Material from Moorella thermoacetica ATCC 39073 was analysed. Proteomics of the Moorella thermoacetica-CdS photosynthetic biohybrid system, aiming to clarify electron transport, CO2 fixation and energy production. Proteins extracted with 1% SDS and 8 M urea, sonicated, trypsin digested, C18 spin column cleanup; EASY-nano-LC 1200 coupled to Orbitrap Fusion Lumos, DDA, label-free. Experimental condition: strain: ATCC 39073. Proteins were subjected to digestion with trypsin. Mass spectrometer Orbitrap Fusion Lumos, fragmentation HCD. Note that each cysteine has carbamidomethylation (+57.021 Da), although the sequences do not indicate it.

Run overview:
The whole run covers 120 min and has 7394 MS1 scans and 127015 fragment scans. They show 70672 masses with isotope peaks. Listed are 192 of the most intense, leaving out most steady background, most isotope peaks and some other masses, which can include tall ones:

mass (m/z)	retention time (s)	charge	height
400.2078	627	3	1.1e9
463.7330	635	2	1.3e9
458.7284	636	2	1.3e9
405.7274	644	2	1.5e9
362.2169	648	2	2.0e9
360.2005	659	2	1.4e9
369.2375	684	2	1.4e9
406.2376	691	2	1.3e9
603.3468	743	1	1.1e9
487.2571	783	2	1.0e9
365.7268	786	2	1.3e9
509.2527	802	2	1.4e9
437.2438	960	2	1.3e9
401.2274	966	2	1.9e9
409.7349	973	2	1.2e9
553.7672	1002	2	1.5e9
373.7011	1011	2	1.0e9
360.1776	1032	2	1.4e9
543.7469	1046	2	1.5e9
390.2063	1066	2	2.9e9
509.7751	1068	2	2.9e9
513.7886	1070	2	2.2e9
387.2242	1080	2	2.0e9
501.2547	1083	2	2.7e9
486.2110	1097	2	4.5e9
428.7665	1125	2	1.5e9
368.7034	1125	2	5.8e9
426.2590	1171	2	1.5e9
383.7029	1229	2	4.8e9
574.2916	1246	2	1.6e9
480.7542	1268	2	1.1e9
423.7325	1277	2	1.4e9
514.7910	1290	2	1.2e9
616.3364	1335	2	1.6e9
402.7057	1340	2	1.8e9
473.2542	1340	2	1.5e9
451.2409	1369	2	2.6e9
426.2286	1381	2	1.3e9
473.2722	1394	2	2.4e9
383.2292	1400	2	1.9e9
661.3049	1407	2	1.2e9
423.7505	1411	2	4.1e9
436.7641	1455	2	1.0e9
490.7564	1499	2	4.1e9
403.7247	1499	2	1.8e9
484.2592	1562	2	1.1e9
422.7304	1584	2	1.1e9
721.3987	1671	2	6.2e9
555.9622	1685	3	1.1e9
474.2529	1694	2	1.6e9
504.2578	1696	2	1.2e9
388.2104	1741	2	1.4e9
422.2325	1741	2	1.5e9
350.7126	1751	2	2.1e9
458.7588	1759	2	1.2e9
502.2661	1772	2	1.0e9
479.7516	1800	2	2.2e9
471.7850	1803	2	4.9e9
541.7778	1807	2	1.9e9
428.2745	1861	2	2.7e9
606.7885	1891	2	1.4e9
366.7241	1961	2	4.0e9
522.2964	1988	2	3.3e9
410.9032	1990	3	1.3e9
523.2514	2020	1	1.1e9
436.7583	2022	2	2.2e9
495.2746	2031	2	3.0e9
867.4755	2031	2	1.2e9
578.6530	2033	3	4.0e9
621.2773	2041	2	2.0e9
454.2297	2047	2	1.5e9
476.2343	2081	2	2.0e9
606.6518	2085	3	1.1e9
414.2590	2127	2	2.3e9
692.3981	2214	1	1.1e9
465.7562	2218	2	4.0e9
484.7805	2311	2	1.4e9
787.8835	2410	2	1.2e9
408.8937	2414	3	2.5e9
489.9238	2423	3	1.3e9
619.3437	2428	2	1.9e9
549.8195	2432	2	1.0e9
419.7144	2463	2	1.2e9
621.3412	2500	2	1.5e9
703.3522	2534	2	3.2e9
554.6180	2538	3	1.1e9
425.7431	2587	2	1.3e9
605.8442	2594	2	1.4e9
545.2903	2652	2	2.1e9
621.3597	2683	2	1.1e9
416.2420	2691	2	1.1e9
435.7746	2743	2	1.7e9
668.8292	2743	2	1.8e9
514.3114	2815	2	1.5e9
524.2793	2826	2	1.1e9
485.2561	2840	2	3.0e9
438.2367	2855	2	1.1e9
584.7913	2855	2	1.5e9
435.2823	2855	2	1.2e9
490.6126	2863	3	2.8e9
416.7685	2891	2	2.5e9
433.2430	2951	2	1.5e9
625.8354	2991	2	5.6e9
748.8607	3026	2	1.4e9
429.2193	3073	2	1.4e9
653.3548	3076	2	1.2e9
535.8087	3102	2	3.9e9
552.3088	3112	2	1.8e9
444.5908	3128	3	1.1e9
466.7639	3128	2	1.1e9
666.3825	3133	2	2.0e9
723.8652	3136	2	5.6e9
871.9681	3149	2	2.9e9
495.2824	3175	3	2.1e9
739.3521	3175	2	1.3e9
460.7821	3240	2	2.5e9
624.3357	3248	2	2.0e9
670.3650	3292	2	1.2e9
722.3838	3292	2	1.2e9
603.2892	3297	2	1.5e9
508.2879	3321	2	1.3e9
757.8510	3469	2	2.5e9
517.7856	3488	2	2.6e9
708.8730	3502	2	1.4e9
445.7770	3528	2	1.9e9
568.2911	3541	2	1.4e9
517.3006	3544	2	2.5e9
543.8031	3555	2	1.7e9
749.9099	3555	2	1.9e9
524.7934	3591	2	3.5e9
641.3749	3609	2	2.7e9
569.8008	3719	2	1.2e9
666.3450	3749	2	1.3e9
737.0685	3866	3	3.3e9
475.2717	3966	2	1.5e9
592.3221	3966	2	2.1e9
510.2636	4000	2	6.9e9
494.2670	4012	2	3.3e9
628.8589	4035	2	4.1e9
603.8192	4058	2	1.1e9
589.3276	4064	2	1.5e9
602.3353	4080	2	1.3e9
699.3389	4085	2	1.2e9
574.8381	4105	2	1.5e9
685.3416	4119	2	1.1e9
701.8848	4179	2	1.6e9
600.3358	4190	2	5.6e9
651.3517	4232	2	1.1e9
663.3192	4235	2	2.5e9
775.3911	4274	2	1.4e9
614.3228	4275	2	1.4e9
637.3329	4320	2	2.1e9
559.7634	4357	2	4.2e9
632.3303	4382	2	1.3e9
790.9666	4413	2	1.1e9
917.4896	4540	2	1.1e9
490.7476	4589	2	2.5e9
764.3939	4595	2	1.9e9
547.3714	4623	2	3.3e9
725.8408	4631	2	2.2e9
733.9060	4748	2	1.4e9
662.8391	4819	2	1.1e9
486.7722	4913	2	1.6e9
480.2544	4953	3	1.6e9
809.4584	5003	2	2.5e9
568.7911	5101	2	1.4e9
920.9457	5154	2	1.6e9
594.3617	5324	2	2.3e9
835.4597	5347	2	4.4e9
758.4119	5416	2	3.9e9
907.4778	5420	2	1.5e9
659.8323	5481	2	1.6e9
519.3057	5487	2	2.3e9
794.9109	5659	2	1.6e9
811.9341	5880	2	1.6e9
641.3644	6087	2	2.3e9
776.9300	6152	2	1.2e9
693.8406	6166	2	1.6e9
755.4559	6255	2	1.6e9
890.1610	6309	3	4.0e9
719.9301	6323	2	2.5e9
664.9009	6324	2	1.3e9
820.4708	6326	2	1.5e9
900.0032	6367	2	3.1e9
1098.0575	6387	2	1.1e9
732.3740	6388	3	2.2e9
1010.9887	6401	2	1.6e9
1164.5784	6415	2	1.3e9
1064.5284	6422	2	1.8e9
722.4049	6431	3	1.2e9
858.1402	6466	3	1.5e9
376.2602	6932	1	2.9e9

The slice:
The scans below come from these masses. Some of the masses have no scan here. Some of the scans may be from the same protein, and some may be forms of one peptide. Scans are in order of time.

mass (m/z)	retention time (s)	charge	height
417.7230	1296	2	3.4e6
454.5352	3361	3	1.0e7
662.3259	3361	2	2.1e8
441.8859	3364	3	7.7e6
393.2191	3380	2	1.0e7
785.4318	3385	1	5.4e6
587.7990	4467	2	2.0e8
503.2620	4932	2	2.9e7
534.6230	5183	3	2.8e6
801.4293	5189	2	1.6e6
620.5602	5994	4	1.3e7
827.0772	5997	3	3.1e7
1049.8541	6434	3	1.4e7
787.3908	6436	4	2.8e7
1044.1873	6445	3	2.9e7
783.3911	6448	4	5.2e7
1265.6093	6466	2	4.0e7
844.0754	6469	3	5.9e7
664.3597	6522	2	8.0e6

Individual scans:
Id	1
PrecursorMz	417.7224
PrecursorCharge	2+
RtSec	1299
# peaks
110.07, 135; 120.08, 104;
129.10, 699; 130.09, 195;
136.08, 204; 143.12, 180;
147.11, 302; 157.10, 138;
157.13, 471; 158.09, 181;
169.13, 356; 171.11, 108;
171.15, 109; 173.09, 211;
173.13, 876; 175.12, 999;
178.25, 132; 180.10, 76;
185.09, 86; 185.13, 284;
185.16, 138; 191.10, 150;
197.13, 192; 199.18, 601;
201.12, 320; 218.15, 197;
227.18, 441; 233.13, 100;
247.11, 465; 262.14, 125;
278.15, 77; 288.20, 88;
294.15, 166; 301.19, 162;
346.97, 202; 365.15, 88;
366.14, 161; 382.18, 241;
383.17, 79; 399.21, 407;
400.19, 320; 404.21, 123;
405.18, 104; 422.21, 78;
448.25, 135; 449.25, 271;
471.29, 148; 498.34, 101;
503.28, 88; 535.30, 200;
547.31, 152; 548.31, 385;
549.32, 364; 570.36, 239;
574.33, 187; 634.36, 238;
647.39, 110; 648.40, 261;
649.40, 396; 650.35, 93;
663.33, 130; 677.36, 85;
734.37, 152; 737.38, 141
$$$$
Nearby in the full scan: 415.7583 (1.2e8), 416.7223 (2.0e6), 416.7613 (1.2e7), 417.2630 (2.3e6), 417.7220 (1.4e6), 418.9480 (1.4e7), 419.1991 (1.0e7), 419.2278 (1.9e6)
Annotated peaks: {"y1 +K": 147.11, "y2 +A": 218.15, "y4 +AD": 404.21, "y5 +V": 503.28, "y6 +F": 650.35, "y7 +S": 737.38, "b2 +PS": 185.09, "y1-H2O": 129.10, "y1-NH3": 130.09, "y2-NH3": 201.12, "a2": 157.10, "Imm-F": 120.08}
Call: PSFVADAK - highly likely, 90%
From: Dissimilatory sulfite reductase alpha subunit (Moth_1601, Q2RI32)

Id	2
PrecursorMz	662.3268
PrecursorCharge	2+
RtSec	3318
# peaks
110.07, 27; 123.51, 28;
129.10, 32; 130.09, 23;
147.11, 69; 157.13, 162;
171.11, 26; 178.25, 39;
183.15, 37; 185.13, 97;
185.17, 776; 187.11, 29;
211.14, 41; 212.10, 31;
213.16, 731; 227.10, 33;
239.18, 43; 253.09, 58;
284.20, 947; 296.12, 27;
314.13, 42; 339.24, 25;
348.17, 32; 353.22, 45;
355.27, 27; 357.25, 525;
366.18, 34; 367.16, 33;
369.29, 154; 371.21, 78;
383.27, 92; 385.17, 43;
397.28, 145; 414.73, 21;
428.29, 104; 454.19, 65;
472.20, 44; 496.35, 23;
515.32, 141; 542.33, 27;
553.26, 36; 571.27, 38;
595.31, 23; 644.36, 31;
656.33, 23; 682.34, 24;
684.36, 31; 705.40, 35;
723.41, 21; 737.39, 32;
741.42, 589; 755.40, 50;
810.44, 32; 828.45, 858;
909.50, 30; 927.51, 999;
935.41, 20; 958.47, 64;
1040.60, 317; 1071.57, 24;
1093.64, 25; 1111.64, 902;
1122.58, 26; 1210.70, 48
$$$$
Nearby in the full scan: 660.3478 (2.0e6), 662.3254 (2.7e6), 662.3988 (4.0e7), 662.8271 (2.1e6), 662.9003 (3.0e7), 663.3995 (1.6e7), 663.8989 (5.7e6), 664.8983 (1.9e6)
Annotated peaks: {"y1 +K": 147.11, "y8": 958.47, "y9 +I": 1071.57, "b2 +HD": 253.09, "b3 +I": 366.18, "b8": 935.41, "y1-H2O": 129.10, "y1-NH3": 130.09, "b3-H2O": 348.17, "Imm-H": 110.07}
Call: HDIPDLDELEK - highly likely, 90%
From: Dissimilatory sulfite reductase alpha subunit (Moth_1601, Q2RI32)
Further peaks fit a co-eluting peptide: IVAIVSPESAPIK, charge 2, m/z 662.40; its peaks: b2 213.16, b3 284.20, y3 357.25, b4 397.28, y4 428.29, b5 496.35, y5 515.32, y6 644.36, y7 741.42, y8 828.45, y9 927.51, y10 1040.60, y11 1111.64, y12 1210.70

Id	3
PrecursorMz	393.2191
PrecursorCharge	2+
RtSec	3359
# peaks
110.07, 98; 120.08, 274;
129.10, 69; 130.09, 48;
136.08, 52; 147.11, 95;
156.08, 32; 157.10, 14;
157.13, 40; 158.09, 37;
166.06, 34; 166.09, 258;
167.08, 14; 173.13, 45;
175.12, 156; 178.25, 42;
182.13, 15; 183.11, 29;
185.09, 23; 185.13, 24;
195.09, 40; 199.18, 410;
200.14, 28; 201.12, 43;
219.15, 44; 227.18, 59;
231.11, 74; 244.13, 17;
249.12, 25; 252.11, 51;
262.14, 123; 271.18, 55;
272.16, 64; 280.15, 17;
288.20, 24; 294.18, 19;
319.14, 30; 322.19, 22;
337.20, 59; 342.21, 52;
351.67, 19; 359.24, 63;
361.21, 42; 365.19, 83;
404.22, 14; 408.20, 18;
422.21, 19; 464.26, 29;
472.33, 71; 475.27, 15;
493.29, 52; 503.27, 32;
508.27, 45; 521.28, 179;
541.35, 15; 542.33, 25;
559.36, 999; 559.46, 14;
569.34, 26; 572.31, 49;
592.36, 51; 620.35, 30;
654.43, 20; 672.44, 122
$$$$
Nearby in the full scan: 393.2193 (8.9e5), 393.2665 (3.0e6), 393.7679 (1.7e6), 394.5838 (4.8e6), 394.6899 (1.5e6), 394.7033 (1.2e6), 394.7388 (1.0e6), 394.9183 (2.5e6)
Annotated peaks: {"y1 +F": 166.09, "b2 +HG": 195.09, "b3 +G": 252.11, "b4 +I": 365.19, "b5 +V": 464.26, "b6 +G": 521.28, "b7 +V": 620.35, "b6-H2O": 503.27, "a4": 337.20, "a6": 493.29, "a7": 592.36, "Imm-H": 110.07, "Imm-F": 120.08}
Call: HGGIVGVF - almost certain, 98%
From: Dissimilatory sulfite reductase alpha subunit (Moth_1601, Q2RI32)

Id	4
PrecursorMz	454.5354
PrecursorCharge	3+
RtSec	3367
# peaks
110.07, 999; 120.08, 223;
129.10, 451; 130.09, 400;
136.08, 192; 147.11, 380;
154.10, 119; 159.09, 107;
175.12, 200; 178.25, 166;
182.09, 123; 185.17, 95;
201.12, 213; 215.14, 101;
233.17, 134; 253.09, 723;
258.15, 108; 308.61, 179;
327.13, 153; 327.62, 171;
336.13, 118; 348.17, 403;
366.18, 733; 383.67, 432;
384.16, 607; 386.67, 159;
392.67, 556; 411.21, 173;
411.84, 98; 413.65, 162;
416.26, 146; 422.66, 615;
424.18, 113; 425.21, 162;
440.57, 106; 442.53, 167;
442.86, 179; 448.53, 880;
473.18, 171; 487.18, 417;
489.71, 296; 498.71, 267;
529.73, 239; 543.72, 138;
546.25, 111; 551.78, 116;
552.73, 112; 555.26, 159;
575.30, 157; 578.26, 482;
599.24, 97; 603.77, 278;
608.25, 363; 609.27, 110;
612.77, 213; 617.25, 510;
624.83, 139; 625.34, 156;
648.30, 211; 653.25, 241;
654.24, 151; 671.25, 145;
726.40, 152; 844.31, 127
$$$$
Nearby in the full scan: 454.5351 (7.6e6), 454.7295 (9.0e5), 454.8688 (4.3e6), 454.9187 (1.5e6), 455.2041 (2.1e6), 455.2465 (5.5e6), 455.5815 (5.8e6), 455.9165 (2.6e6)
Against scan 2, this peptide measures about 37.95 Da heavier. The peaks in common include scan 2's b2, b3 and y1.
Annotated peaks: {"y1 +K": 147.11, "y5": 671.25, "y5^2+": 336.13, "y6^2+ +L": 392.67, "y8^2+ +PD": 498.71, "y9^2+ +I": 555.26, "y10^2+ +D": 612.77, "b2 +HD": 253.09, "b3 +I": 366.18, "b5 +PD": 578.26, "b7 +LD(+37.95)": 844.31, "b7^2+": 422.66, "b8^2+ +E": 487.18, "b9^2+ +L": 543.72, "b10^2+ +E": 608.25, "y1-H2O": 129.10, "y1-NH3": 130.09, "y2-H2O": 258.15, "y5-H2O": 653.25, "y5-NH3": 654.24, "y5-H2O^2+": 327.13, "y5-NH3^2+": 327.62, "y6-H2O^2+": 383.67, "y6-NH3^2+": 384.16, "y8-H2O^2+": 489.71, "y9-H2O^2+": 546.25, "y10-H2O^2+": 603.77, "b3-H2O": 348.17, "b7-H2O^2+": 413.65, "b10-H2O^2+": 599.24, "parent-H2O^3+": 448.53, "Imm-H": 110.07}
Call: HDIPDLDELEK with a calcium ion in place of two protons (+37.947 Da) (unlocalised) - highly likely, 90%
From: Dissimilatory sulfite reductase alpha subunit (Moth_1601, Q2RI32)

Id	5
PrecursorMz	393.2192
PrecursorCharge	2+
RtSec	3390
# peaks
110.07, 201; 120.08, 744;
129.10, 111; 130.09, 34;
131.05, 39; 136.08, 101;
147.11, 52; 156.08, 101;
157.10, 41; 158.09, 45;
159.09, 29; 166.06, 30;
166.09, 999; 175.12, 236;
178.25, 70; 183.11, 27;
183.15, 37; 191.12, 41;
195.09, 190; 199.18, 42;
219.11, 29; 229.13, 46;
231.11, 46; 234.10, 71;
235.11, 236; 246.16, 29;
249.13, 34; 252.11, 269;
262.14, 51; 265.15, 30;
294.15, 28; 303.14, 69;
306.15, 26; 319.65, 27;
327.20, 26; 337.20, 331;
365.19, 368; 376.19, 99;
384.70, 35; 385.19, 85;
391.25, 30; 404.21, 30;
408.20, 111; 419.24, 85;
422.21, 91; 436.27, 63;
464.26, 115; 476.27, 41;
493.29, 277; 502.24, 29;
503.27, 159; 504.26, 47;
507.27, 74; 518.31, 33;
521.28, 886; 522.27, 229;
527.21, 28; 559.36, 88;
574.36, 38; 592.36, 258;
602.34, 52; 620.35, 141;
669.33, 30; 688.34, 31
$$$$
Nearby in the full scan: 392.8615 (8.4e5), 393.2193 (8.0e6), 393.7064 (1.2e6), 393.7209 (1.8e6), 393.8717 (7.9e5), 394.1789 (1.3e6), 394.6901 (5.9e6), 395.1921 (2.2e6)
Same precursor as scan 3. Recurring here: scan 3's b2, b3, b4, b5, b6, b7 and y1.
Annotated peaks: {"y1 +F": 166.09, "y2 +V": 265.15, "b2 +HG": 195.09, "b3 +G": 252.11, "b4 +I": 365.19, "b5 +V": 464.26, "b6 +G": 521.28, "b7 +V": 620.35, "b3-H2O": 234.10, "b6-H2O": 503.27, "b7-H2O": 602.34, "a4": 337.20, "a5": 436.27, "a6": 493.29, "a7": 592.36, "parent-NH3^2+": 384.70, "internal VG-CO": 129.10, "internal VG": 157.10, "internal GGIV": 327.20, "Imm-H": 110.07, "Imm-F": 120.08}
Call: HGGIVGVF - almost certain, 99%
From: Dissimilatory sulfite reductase alpha subunit (Moth_1601, Q2RI32)

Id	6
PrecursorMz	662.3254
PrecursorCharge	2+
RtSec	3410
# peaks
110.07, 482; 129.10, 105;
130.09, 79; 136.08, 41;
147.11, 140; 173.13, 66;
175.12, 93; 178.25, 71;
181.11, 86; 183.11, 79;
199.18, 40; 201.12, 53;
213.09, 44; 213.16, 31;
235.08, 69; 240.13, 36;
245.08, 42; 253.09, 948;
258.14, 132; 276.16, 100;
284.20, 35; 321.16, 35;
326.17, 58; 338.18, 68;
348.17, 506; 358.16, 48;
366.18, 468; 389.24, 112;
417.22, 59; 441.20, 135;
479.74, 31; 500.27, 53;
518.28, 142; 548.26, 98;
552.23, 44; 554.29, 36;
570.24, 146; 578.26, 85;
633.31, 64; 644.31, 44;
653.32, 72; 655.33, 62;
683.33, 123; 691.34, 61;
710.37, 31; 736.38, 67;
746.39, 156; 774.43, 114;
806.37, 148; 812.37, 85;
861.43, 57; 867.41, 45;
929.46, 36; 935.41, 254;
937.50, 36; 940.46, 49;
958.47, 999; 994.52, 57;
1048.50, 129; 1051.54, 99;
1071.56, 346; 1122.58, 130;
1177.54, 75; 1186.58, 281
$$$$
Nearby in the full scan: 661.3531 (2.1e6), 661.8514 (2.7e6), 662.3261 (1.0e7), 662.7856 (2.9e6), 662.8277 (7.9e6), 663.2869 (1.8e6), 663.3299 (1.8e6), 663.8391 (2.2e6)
Same precursor as scan 2, but 2 min later. Recurring here: that scan's b2, b3, b8, y1, y8 and y9.
Annotated peaks: {"y1 +K": 147.11, "y2 +E": 276.16, "y3 +L": 389.24, "y4 +E": 518.28, "y5 +D": 633.31, "y6 +L": 746.39, "y7 +D": 861.43, "y8 +P": 958.47, "y8^2+": 479.74, "y9 +I": 1071.56, "y10 +D": 1186.58, "b2 +HD": 253.09, "b3 +I": 366.18, "b5 +PD": 578.26, "b6 +L": 691.34, "b7 +D": 806.37, "b8 +E": 935.41, "b9 +L": 1048.50, "b10 +E": 1177.54, "y1-H2O": 129.10, "y1-NH3": 130.09, "y2-H2O": 258.14, "y4-H2O": 500.27, "y8-H2O": 940.46, "b2-H2O": 235.08, "b3-H2O": 348.17, "a3": 338.18, "parent-H2O^2+": 653.32, "internal PD": 213.09, "internal DE": 245.08, "internal DIP": 326.17, "internal LDE": 358.16, "internal DIPD": 441.20, "internal PDLDE": 570.24, "internal PDLDEL": 683.33, "Imm-H": 110.07}
Call: HDIPDLDELEK - almost certain, 99%
From: Dissimilatory sulfite reductase alpha subunit (Moth_1601, Q2RI32)
Further peaks fit a co-eluting peptide: VTAGGYIIMGGGAR, charge 2, m/z 661.85; its peaks: y1 175.12, b2 201.12, y5 417.22, y6 548.26, y8 774.43, y9 937.50, y10 994.52, y11 1051.54, y12 1122.58

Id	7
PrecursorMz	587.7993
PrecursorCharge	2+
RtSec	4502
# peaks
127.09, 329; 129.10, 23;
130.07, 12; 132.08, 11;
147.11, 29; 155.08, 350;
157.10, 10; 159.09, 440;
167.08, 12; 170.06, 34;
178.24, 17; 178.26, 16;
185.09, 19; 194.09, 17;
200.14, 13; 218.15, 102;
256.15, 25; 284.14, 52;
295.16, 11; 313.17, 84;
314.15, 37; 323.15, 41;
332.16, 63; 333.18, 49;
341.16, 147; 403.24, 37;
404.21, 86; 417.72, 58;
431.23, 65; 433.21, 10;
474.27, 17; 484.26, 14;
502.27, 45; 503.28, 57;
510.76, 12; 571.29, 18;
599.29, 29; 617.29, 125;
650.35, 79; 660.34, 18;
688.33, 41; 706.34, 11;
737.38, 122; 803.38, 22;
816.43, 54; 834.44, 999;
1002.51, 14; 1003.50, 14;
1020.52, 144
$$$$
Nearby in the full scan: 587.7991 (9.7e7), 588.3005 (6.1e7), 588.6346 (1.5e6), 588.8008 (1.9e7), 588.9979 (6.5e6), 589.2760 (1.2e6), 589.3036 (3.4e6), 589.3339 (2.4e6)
Relative to scan 1, this peptide measures about 340.15 Da heavier. Recurring here: that scan's y1, y2, y4, y5, y6 and y7.
Annotated peaks: {"y1 +K": 147.11, "y2 +A": 218.15, "y3 +D": 333.18, "y4 +A": 404.21, "y5 +V": 503.28, "y6 +F": 650.35, "y7 +S": 737.38, "y8 +P": 834.44, "y8^2+": 417.72, "y9 +W": 1020.52, "y9^2+": 510.76, "b2 +GP": 155.08, "b3 +W": 341.16, "y1-H2O": 129.10, "y2-H2O": 200.14, "y8-H2O": 816.43, "y9-H2O": 1002.51, "b3-H2O": 323.15, "a2": 127.09, "a3": 313.17, "internal PS-CO": 157.10, "internal PS-H2O": 167.08, "internal PS": 185.09, "internal PW-CO": 256.15, "internal PW": 284.14, "internal PSF-H2O": 314.15, "internal PSF": 332.16, "internal PSFV": 431.23, "internal FVAD": 433.21, "internal PSFVA": 502.27, "internal PSFVAD": 617.29, "Imm-W": 159.09}
Call: GPWPSFVADAK - almost certain, 99%
From: Dissimilatory sulfite reductase alpha subunit (Moth_1601, Q2RI32)

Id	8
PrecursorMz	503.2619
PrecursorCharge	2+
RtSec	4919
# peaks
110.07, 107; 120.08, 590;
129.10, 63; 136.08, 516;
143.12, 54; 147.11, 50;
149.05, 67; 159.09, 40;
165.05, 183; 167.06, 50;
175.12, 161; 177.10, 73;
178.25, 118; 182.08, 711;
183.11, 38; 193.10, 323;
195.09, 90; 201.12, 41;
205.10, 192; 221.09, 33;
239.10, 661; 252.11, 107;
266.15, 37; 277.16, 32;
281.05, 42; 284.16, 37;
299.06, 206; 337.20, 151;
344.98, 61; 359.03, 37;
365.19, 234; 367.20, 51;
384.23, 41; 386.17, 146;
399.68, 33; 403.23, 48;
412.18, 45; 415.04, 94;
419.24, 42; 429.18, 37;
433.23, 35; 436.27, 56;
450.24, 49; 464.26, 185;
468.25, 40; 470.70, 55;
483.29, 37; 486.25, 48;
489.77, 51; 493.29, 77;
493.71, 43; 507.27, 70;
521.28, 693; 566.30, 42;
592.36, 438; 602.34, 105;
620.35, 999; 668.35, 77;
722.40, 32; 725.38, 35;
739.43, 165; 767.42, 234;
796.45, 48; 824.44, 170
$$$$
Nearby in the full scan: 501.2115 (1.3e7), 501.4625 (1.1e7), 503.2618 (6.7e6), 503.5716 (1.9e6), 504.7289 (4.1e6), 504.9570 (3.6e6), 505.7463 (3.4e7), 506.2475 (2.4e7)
Compared with scan 5, the neutral mass is about 220.09 Da heavier. Shared peaks include scan 5's b2, b3, b4, b5, b6 and b7. Shifted by that mass: that scan's y1 to 386.17 (y3 here).
Annotated peaks: {"y1 +Y": 182.08, "y2 +G": 239.10, "y3 +F": 386.17, "b2 +HG": 195.09, "b3 +G": 252.11, "b4 +I": 365.19, "b5 +V": 464.26, "b6 +G": 521.28, "b7 +V": 620.35, "b8 +F": 767.42, "b9 +G": 824.44, "y2-H2O": 221.09, "b7-H2O": 602.34, "a4": 337.20, "a5": 436.27, "a6": 493.29, "a7": 592.36, "a8": 739.43, "a9": 796.45, "internal FG-CO": 177.10, "internal FG": 205.10, "internal VGVF": 403.23, "Imm-H": 110.07, "Imm-F": 120.08, "Imm-Y": 136.08}
Call: HGGIVGVFGY - almost certain, 99%
From: Dissimilatory sulfite reductase alpha subunit (Moth_1601, Q2RI32)

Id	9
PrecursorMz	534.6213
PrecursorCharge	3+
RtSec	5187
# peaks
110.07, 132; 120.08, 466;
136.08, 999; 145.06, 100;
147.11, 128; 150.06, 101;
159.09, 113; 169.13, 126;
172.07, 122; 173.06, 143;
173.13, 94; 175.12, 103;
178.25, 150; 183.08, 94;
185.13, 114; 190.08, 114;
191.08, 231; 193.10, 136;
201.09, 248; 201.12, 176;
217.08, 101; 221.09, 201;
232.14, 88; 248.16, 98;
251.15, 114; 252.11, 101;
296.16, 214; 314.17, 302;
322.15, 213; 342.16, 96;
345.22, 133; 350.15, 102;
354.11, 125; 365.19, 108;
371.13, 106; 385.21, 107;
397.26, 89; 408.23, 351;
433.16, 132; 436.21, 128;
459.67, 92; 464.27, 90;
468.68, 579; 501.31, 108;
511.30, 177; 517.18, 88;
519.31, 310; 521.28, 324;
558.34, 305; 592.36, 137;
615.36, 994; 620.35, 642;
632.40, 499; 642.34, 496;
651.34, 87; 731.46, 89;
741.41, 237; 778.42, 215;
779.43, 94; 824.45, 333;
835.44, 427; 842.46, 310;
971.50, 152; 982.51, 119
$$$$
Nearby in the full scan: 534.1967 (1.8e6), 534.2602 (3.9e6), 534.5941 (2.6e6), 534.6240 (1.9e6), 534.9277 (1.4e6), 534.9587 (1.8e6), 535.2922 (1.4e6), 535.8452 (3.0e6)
Against scan 8, the neutral mass is about 596.33 Da heavier. Recurring here: scan 8's b3, b4, b5, b6, b7 and b9. Shifted by that mass: that scan's y1 to 778.42 (y8 here), y2 to 835.44 (y9 here), y3 to 982.51 (y10 here).
Annotated peaks: {"y1 +R": 175.12, "y2 +G": 232.14, "y3 +I": 345.22, "y5 +GV": 501.31, "y6 +G": 558.34, "y7 +G": 615.36, "y8 +Y": 778.42, "y9 +G": 835.44, "y10 +F": 982.51, "b3 +HGG": 252.11, "b4 +I": 365.19, "b5 +V": 464.27, "b6 +G": 521.28, "b7 +V": 620.35, "b9 +FG": 824.45, "a7": 592.36, "internal GGG": 172.07, "internal GY-CO": 193.10, "internal GY": 221.09, "Imm-H": 110.07, "Imm-F": 120.08, "Imm-Y": 136.08}
Call: HGGIVGVFGYGGGVIGR - almost certain, 99%
From: Dissimilatory sulfite reductase alpha subunit (Moth_1601, Q2RI32)

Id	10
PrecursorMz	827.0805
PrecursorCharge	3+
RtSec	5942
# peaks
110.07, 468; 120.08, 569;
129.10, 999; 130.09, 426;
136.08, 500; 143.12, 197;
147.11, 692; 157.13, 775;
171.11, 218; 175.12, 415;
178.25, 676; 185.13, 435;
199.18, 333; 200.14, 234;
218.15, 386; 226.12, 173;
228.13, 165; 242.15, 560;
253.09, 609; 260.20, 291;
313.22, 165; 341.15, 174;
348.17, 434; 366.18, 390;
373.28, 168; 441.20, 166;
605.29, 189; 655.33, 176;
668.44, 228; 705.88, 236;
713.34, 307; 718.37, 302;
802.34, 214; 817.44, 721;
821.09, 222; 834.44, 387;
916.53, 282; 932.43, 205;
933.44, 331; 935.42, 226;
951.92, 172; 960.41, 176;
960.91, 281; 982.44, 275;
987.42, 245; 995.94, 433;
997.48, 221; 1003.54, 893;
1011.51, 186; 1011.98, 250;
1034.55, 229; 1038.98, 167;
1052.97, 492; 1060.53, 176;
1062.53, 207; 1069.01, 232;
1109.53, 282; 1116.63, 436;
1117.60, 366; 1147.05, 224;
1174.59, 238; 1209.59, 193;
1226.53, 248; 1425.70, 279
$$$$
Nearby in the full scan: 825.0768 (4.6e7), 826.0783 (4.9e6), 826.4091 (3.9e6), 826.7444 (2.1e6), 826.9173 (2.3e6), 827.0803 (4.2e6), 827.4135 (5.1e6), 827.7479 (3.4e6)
Against scan 2, this peptide measures about 1155.58 Da heavier. The peaks in common include that scan's b2, b3, b8 and y1.
Annotated peaks: {"y1 +K": 147.11, "y2 +A": 218.15, "y8": 834.44, "y11 +GPW": 1174.59, "b2 +HD": 253.09, "b3 +I": 366.18, "b8": 935.42, "y1-H2O": 129.10, "y1-NH3": 130.09, "y2-H2O": 200.14, "b3-H2O": 348.17, "parent-H2O^3+": 821.09, "internal DIPD": 441.20, "Imm-H": 110.07, "Imm-F": 120.08}
Call: HDIPDLDELEKGPWPSFVADAK - highly likely, 90%
From: Dissimilatory sulfite reductase alpha subunit (Moth_1601, Q2RI32)

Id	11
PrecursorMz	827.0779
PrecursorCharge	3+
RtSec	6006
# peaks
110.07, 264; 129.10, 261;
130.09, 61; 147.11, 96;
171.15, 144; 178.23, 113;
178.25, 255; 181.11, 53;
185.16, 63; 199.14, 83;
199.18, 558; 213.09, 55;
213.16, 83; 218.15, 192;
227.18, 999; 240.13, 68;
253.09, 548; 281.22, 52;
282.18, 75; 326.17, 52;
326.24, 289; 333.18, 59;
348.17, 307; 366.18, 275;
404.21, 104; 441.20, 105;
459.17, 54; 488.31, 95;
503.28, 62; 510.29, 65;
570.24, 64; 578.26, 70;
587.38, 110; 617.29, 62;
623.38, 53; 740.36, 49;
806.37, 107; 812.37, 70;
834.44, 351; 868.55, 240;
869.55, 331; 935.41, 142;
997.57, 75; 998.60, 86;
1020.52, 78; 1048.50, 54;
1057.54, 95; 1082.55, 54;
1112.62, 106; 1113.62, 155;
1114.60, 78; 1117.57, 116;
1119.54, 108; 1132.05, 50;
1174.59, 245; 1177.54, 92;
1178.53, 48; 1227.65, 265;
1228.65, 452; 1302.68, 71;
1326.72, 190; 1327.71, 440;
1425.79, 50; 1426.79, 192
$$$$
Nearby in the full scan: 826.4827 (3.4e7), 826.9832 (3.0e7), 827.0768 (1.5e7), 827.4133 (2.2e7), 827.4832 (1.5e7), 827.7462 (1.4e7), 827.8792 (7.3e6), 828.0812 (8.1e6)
Same precursor as scan 10. The peaks in common include that scan's b2, b3, b8, y1, y2, y8 and y11.
Annotated peaks: {"y1 +K": 147.11, "y2 +A": 218.15, "y3 +D": 333.18, "y4 +A": 404.21, "y5 +V": 503.28, "y8 +PSF": 834.44, "y9 +W": 1020.52, "y10 +P": 1117.57, "y11 +G": 1174.59, "y12 +K": 1302.68, "y19^2+": 1057.54, "b2 +HD": 253.09, "b3 +I": 366.18, "b5 +PD": 578.26, "b7 +LD": 806.37, "b8 +E": 935.41, "b9 +L": 1048.50, "b10 +E": 1177.54, "y1-H2O": 129.10, "y1-NH3": 130.09, "b3-H2O": 348.17, "internal DIP": 326.17, "internal PDLDE": 570.24, "internal PSFVAD": 617.29, "Imm-H": 110.07}
Call: HDIPDLDELEKGPWPSFVADAK - almost certain, 99%
From: Dissimilatory sulfite reductase alpha subunit (Moth_1601, Q2RI32)
Further peaks fit a co-eluting peptide: ILVVDDEPAIVELVK, charge 2, m/z 826.49; its peaks: b2 227.18, b3 326.24, y4 488.31, y5 587.38, y8 868.55, y10 1112.62, y11 1227.65, y12 1326.72, y13 1425.79

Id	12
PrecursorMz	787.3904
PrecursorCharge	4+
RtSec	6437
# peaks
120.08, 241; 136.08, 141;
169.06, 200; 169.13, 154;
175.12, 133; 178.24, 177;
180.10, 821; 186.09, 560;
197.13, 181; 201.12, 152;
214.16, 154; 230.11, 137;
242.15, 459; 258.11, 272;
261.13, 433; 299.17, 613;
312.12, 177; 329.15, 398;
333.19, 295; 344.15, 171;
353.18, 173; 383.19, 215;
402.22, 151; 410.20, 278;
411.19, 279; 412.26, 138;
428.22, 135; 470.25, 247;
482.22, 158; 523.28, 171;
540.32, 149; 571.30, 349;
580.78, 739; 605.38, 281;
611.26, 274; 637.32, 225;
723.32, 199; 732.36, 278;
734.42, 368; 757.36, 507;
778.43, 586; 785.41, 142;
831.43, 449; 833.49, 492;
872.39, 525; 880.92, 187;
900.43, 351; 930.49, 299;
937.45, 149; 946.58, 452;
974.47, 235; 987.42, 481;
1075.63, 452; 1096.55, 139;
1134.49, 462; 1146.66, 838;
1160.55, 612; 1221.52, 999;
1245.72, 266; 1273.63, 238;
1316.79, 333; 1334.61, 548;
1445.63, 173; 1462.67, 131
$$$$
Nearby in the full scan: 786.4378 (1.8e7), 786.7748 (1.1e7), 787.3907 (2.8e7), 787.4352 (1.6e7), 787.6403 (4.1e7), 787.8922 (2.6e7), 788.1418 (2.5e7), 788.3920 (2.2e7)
Annotated peaks: {"y2 +WK": 333.19, "y3 +H": 470.25, "y4 +T": 571.30, "y6 +GE": 757.36, "y7 +D": 872.39, "y8 +D": 987.42, "y9 +F": 1134.49, "y10 +S": 1221.52, "y10^2+": 611.26, "y11 +L": 1334.61, "y12 +Q": 1462.67, "y15^2+ +GQL": 880.92, "y16^2+ +L": 937.45, "b2 +LM(+15.99)": 261.13, "b6": 732.36, "b7 +V": 831.43, "b8 +V": 930.49, "b10 +DD": 1160.55, "b10^2+": 580.78, "b11 +L": 1273.63, "b11^2+": 637.32, "y12-NH3": 1445.63, "y12-NH3^2+": 723.32, "b2-CH4SO": 197.13, "b10-CH4SO": 1096.55, "internal GQ": 186.09, "internal LS": 201.12, "internal QL-CO": 214.16, "internal QL": 242.15, "internal LGQ": 299.17, "internal DDL": 344.15, "internal LLGQ": 412.26, "Imm-F": 120.08}
Call: LM(+15.99)IDKDVVDDLLGQLQLSFDDGETHWK - almost certain, 99%
From: Dissimilatory sulfite reductase alpha subunit (Moth_1601, Q2RI32)
Further peaks fit a co-eluting peptide: QEAVAELVEGFILR, charge 2, m/z 787.43; its peaks: y1 175.12, b2 258.11, b3 329.15, b4 428.22, y5 605.38, y6 734.42, y7 833.49, y8 946.58, y10 1146.66, y11 1245.72

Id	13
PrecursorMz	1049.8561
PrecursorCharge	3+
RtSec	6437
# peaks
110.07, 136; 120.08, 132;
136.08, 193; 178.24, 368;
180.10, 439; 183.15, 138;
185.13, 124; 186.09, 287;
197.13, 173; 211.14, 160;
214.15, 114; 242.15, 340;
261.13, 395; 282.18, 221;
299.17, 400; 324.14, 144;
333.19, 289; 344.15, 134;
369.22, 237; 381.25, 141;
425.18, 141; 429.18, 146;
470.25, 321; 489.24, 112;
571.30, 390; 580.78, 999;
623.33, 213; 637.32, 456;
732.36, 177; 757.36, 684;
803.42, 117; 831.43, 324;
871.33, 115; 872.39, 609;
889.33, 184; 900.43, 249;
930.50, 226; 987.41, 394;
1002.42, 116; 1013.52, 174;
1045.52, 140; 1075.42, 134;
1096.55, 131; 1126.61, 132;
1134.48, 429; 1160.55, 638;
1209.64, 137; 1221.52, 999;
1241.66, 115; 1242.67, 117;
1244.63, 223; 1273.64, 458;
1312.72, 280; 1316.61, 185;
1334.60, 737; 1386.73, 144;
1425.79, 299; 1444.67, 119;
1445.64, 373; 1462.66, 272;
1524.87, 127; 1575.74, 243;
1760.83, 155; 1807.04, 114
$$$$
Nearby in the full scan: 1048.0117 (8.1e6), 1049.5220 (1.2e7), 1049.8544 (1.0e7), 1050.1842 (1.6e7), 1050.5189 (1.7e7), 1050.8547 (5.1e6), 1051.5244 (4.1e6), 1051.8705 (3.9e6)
Annotated peaks: {"y2 +WK": 333.19, "y3 +H": 470.25, "y4 +T": 571.30, "y6 +GE": 757.36, "y7 +D": 872.39, "y8 +D": 987.41, "y9 +F": 1134.48, "y10 +S": 1221.52, "y11 +L": 1334.60, "y12 +Q": 1462.66, "y13 +L": 1575.74, "y15 +GQ": 1760.83, "b2 +LM(+15.99)": 261.13, "b4 +ID": 489.24, "b6 +KD": 732.36, "b7 +V": 831.43, "b8 +V": 930.50, "b9 +D": 1045.52, "b10 +D": 1160.55, "b10^2+": 580.78, "b11 +L": 1273.64, "b11^2+": 637.32, "b12 +L": 1386.73, "y12-NH3": 1445.64, "b2-CH4SO": 197.13, "b10-CH4SO": 1096.55, "b11-CH4SO": 1209.64, "internal GQ": 186.09, "internal QL-CO": 214.15, "internal QL": 242.15, "internal LGQ": 299.17, "internal HW": 324.14, "internal DDL": 344.15, "Imm-H": 110.07, "Imm-F": 120.08}
Call: LM(+15.99)IDKDVVDDLLGQLQLSFDDGETHWK isolated at M+1 - almost certain, 99%
From: Dissimilatory sulfite reductase alpha subunit (Moth_1601, Q2RI32)

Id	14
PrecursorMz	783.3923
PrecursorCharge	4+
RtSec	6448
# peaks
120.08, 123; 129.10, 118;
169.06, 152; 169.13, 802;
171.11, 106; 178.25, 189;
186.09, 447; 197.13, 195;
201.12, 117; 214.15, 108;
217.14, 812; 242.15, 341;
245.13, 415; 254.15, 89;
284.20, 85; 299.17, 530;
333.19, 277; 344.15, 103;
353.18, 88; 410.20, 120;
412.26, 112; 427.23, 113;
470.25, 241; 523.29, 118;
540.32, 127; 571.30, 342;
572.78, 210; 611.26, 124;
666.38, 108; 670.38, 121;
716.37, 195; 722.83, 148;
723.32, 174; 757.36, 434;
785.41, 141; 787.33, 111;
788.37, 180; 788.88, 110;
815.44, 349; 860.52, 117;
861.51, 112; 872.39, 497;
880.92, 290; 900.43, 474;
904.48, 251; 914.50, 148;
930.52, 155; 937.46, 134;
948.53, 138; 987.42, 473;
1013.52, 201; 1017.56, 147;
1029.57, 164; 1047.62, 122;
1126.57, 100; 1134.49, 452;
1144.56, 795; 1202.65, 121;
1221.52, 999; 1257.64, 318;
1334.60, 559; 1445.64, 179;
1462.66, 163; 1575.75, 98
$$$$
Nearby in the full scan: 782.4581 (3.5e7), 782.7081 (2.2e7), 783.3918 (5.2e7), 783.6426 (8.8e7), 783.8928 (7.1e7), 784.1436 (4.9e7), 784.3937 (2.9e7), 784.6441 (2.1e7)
Compared with scan 12, the neutral mass is about 15.99 Da lighter. The peaks in common include that scan's y7, y8, y9, y10, y11, y12, y15^2+ and y16^2+. Shifted by that mass: scan 12's b2 to 245.13, b6 to 716.37, b7 to 815.44, b8 to 914.50, b10 to 1144.56.
Annotated peaks: {"y2 +WK": 333.19, "y3 +H": 470.25, "y4 +T": 571.30, "y6 +GE": 757.36, "y7 +D": 872.39, "y8 +D": 987.42, "y9 +F": 1134.49, "y10 +S": 1221.52, "y11 +L": 1334.60, "y12 +Q": 1462.66, "y13 +L": 1575.75, "y15^2+ +GQ": 880.92, "y16^2+ +L": 937.46, "b2 +LM": 245.13, "b6": 716.37, "b7 +V": 815.44, "b8 +V": 914.50, "b10 +DD": 1144.56, "b10^2+": 572.78, "b11 +L": 1257.64, "y1-H2O": 129.10, "y12-NH3": 1445.64, "y12-H2O^2+": 722.83, "y12-NH3^2+": 723.32, "a2": 217.14, "internal LG": 171.11, "internal GQ": 186.09, "internal LS": 201.12, "internal QL-CO": 214.15, "internal QL": 242.15, "internal LLG": 284.20, "internal LGQ": 299.17, "internal DDL": 344.15, "internal LLGQ": 412.26, "internal GQLQ": 427.23, "Imm-F": 120.08}
Call: LMIDKDVVDDLLGQLQLSFDDGETHWK - almost certain, 99%
From: Dissimilatory sulfite reductase alpha subunit (Moth_1601, Q2RI32)

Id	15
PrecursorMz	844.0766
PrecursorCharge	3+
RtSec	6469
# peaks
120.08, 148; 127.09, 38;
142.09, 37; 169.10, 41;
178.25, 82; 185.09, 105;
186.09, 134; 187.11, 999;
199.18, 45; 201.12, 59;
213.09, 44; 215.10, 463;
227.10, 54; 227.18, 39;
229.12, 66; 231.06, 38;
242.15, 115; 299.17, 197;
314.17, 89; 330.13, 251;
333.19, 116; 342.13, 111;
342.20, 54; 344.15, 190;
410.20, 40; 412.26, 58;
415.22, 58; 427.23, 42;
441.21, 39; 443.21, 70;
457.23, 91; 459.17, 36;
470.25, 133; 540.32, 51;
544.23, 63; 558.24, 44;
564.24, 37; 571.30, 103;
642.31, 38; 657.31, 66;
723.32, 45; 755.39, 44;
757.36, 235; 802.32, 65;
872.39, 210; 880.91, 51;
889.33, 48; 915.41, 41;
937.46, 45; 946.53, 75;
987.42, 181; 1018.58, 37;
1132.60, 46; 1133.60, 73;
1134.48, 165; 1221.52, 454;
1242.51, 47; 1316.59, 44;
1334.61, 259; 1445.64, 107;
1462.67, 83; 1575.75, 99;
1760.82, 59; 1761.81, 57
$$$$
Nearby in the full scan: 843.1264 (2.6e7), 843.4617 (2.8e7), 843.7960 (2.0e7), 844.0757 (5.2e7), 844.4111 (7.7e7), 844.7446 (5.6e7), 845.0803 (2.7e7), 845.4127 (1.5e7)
Relative to scan 14, this peptide measures about 600.33 Da lighter. The peaks in common include that scan's y8, y9, y10, y11, y12, y13, y15^2+ and y16^2+. Moved by the same mass: that scan's b7 to 215.10 (b2 here), b8 to 314.17 (b3 here), b10 to 544.23 (b5 here), b11 to 657.31 (b6 here).
Annotated peaks: {"y2 +WK": 333.19, "y3 +H": 470.25, "y4 +T": 571.30, "y6 +GE": 757.36, "y7 +D": 872.39, "y8 +D": 987.42, "y9 +F": 1134.48, "y10 +S": 1221.52, "y11 +L": 1334.61, "y12 +Q": 1462.67, "y13 +L": 1575.75, "y15 +GQ": 1760.82, "y15^2+": 880.91, "y16^2+ +L": 937.46, "b2 +DV": 215.10, "b3 +V": 314.17, "b5 +DD": 544.23, "b6 +L": 657.31, "y11-H2O": 1316.59, "y12-NH3": 1445.64, "y12-NH3^2+": 723.32, "a2": 187.11, "internal GQ": 186.09, "internal LL-CO": 199.18, "internal LS": 201.12, "internal LL": 227.18, "internal DL": 229.12, "internal DD": 231.06, "internal QL": 242.15, "internal LGQ": 299.17, "internal VDD": 330.13, "internal DLL": 342.20, "internal DDL": 344.15, "internal LLGQ": 412.26, "internal GQLQ": 427.23, "internal VDDL": 443.21, "internal DDLL": 457.23, "Imm-F": 120.08}
Call: DVVDDLLGQLQLSFDDGETHWK - almost certain, 99%
From: Dissimilatory sulfite reductase alpha subunit (Moth_1601, Q2RI32)

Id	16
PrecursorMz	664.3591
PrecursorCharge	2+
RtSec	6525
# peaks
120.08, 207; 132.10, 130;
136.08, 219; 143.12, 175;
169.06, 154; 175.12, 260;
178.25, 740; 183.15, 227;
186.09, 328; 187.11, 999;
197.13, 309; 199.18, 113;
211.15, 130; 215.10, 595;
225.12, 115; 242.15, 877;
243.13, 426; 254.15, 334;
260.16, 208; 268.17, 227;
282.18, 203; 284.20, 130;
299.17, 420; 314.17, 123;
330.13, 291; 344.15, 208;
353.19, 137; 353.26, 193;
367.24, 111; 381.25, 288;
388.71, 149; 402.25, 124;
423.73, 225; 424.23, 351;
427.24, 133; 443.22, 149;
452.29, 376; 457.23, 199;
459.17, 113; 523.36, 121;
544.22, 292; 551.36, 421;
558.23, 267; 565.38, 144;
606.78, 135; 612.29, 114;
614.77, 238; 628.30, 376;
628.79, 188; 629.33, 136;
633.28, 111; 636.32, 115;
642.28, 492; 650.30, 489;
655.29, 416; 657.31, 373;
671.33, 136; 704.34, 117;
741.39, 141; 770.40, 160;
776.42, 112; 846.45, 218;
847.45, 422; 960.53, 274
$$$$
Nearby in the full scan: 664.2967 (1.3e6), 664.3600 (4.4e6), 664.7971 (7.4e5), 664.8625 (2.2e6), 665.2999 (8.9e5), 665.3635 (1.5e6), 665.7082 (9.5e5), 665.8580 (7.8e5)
Compared with scan 15, the neutral mass is about 1202.50 Da lighter. The peaks in common include that scan's b2, b3, b5 and b6. Shifted by that mass: scan 15's y11 to 132.10 (y1 here), y12 to 260.16 (y2 here).
Annotated peaks: {"y1 +L": 132.10, "y2 +Q": 260.16, "b2 +DV": 215.10, "b3 +V": 314.17, "b5 +DD": 544.22, "b6 +L": 657.31, "b7 +L": 770.40, "y2-H2O": 242.15, "y2-NH3": 243.13, "a2": 187.11}
Call: DVVDDLLGQLQL - almost certain, 99%
From: Dissimilatory sulfite reductase alpha subunit (Moth_1601, Q2RI32)

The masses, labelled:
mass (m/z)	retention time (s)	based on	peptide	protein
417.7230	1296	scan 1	PSFVADAK	Dissimilatory sulfite reductase alpha subunit (Q2RI32)
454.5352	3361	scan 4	HDIPDLDELEK and a calcium ion in place of two protons (+37.947 Da), position not fixed by the fragments	Dissimilatory sulfite reductase alpha subunit (Q2RI32)
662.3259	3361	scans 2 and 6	HDIPDLDELEK	Dissimilatory sulfite reductase alpha subunit (Q2RI32)
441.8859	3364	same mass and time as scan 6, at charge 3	HDIPDLDELEK	Dissimilatory sulfite reductase alpha subunit (Q2RI32)
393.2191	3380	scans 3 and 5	HGGIVGVF	Dissimilatory sulfite reductase alpha subunit (Q2RI32)
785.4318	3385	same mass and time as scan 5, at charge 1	HGGIVGVF	Dissimilatory sulfite reductase alpha subunit (Q2RI32)
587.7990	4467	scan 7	GPWPSFVADAK	Dissimilatory sulfite reductase alpha subunit (Q2RI32)
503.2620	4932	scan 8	HGGIVGVFGY	Dissimilatory sulfite reductase alpha subunit (Q2RI32)
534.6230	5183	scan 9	HGGIVGVFGYGGGVIGR	Dissimilatory sulfite reductase alpha subunit (Q2RI32)
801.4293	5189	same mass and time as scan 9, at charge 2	HGGIVGVFGYGGGVIGR	Dissimilatory sulfite reductase alpha subunit (Q2RI32)
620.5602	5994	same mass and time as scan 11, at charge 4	HDIPDLDELEKGPWPSFVADAK	Dissimilatory sulfite reductase alpha subunit (Q2RI32)
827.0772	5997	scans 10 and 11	HDIPDLDELEKGPWPSFVADAK	Dissimilatory sulfite reductase alpha subunit (Q2RI32)
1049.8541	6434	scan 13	LM(+15.99)IDKDVVDDLLGQLQLSFDDGETHWK isolated at M+1	Dissimilatory sulfite reductase alpha subunit (Q2RI32)
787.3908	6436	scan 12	LM(+15.99)IDKDVVDDLLGQLQLSFDDGETHWK	Dissimilatory sulfite reductase alpha subunit (Q2RI32)
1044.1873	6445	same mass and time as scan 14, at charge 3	LMIDKDVVDDLLGQLQLSFDDGETHWK	Dissimilatory sulfite reductase alpha subunit (Q2RI32)
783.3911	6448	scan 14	LMIDKDVVDDLLGQLQLSFDDGETHWK	Dissimilatory sulfite reductase alpha subunit (Q2RI32)
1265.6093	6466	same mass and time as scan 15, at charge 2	DVVDDLLGQLQLSFDDGETHWK	Dissimilatory sulfite reductase alpha subunit (Q2RI32)
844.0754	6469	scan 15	DVVDDLLGQLQLSFDDGETHWK	Dissimilatory sulfite reductase alpha subunit (Q2RI32)
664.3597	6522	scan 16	DVVDDLLGQLQL	Dissimilatory sulfite reductase alpha subunit (Q2RI32)

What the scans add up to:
- Scans 1, 2, 3, 4, 5, 6, 7, 8, 9, 10, 11, 12, 13, 14, 15 and 16: 10 peptides of Dissimilatory sulfite reductase alpha subunit (Moth_1601, Q2RI32). These scans cover residues 40-61 and 75-118 of its 472 residues.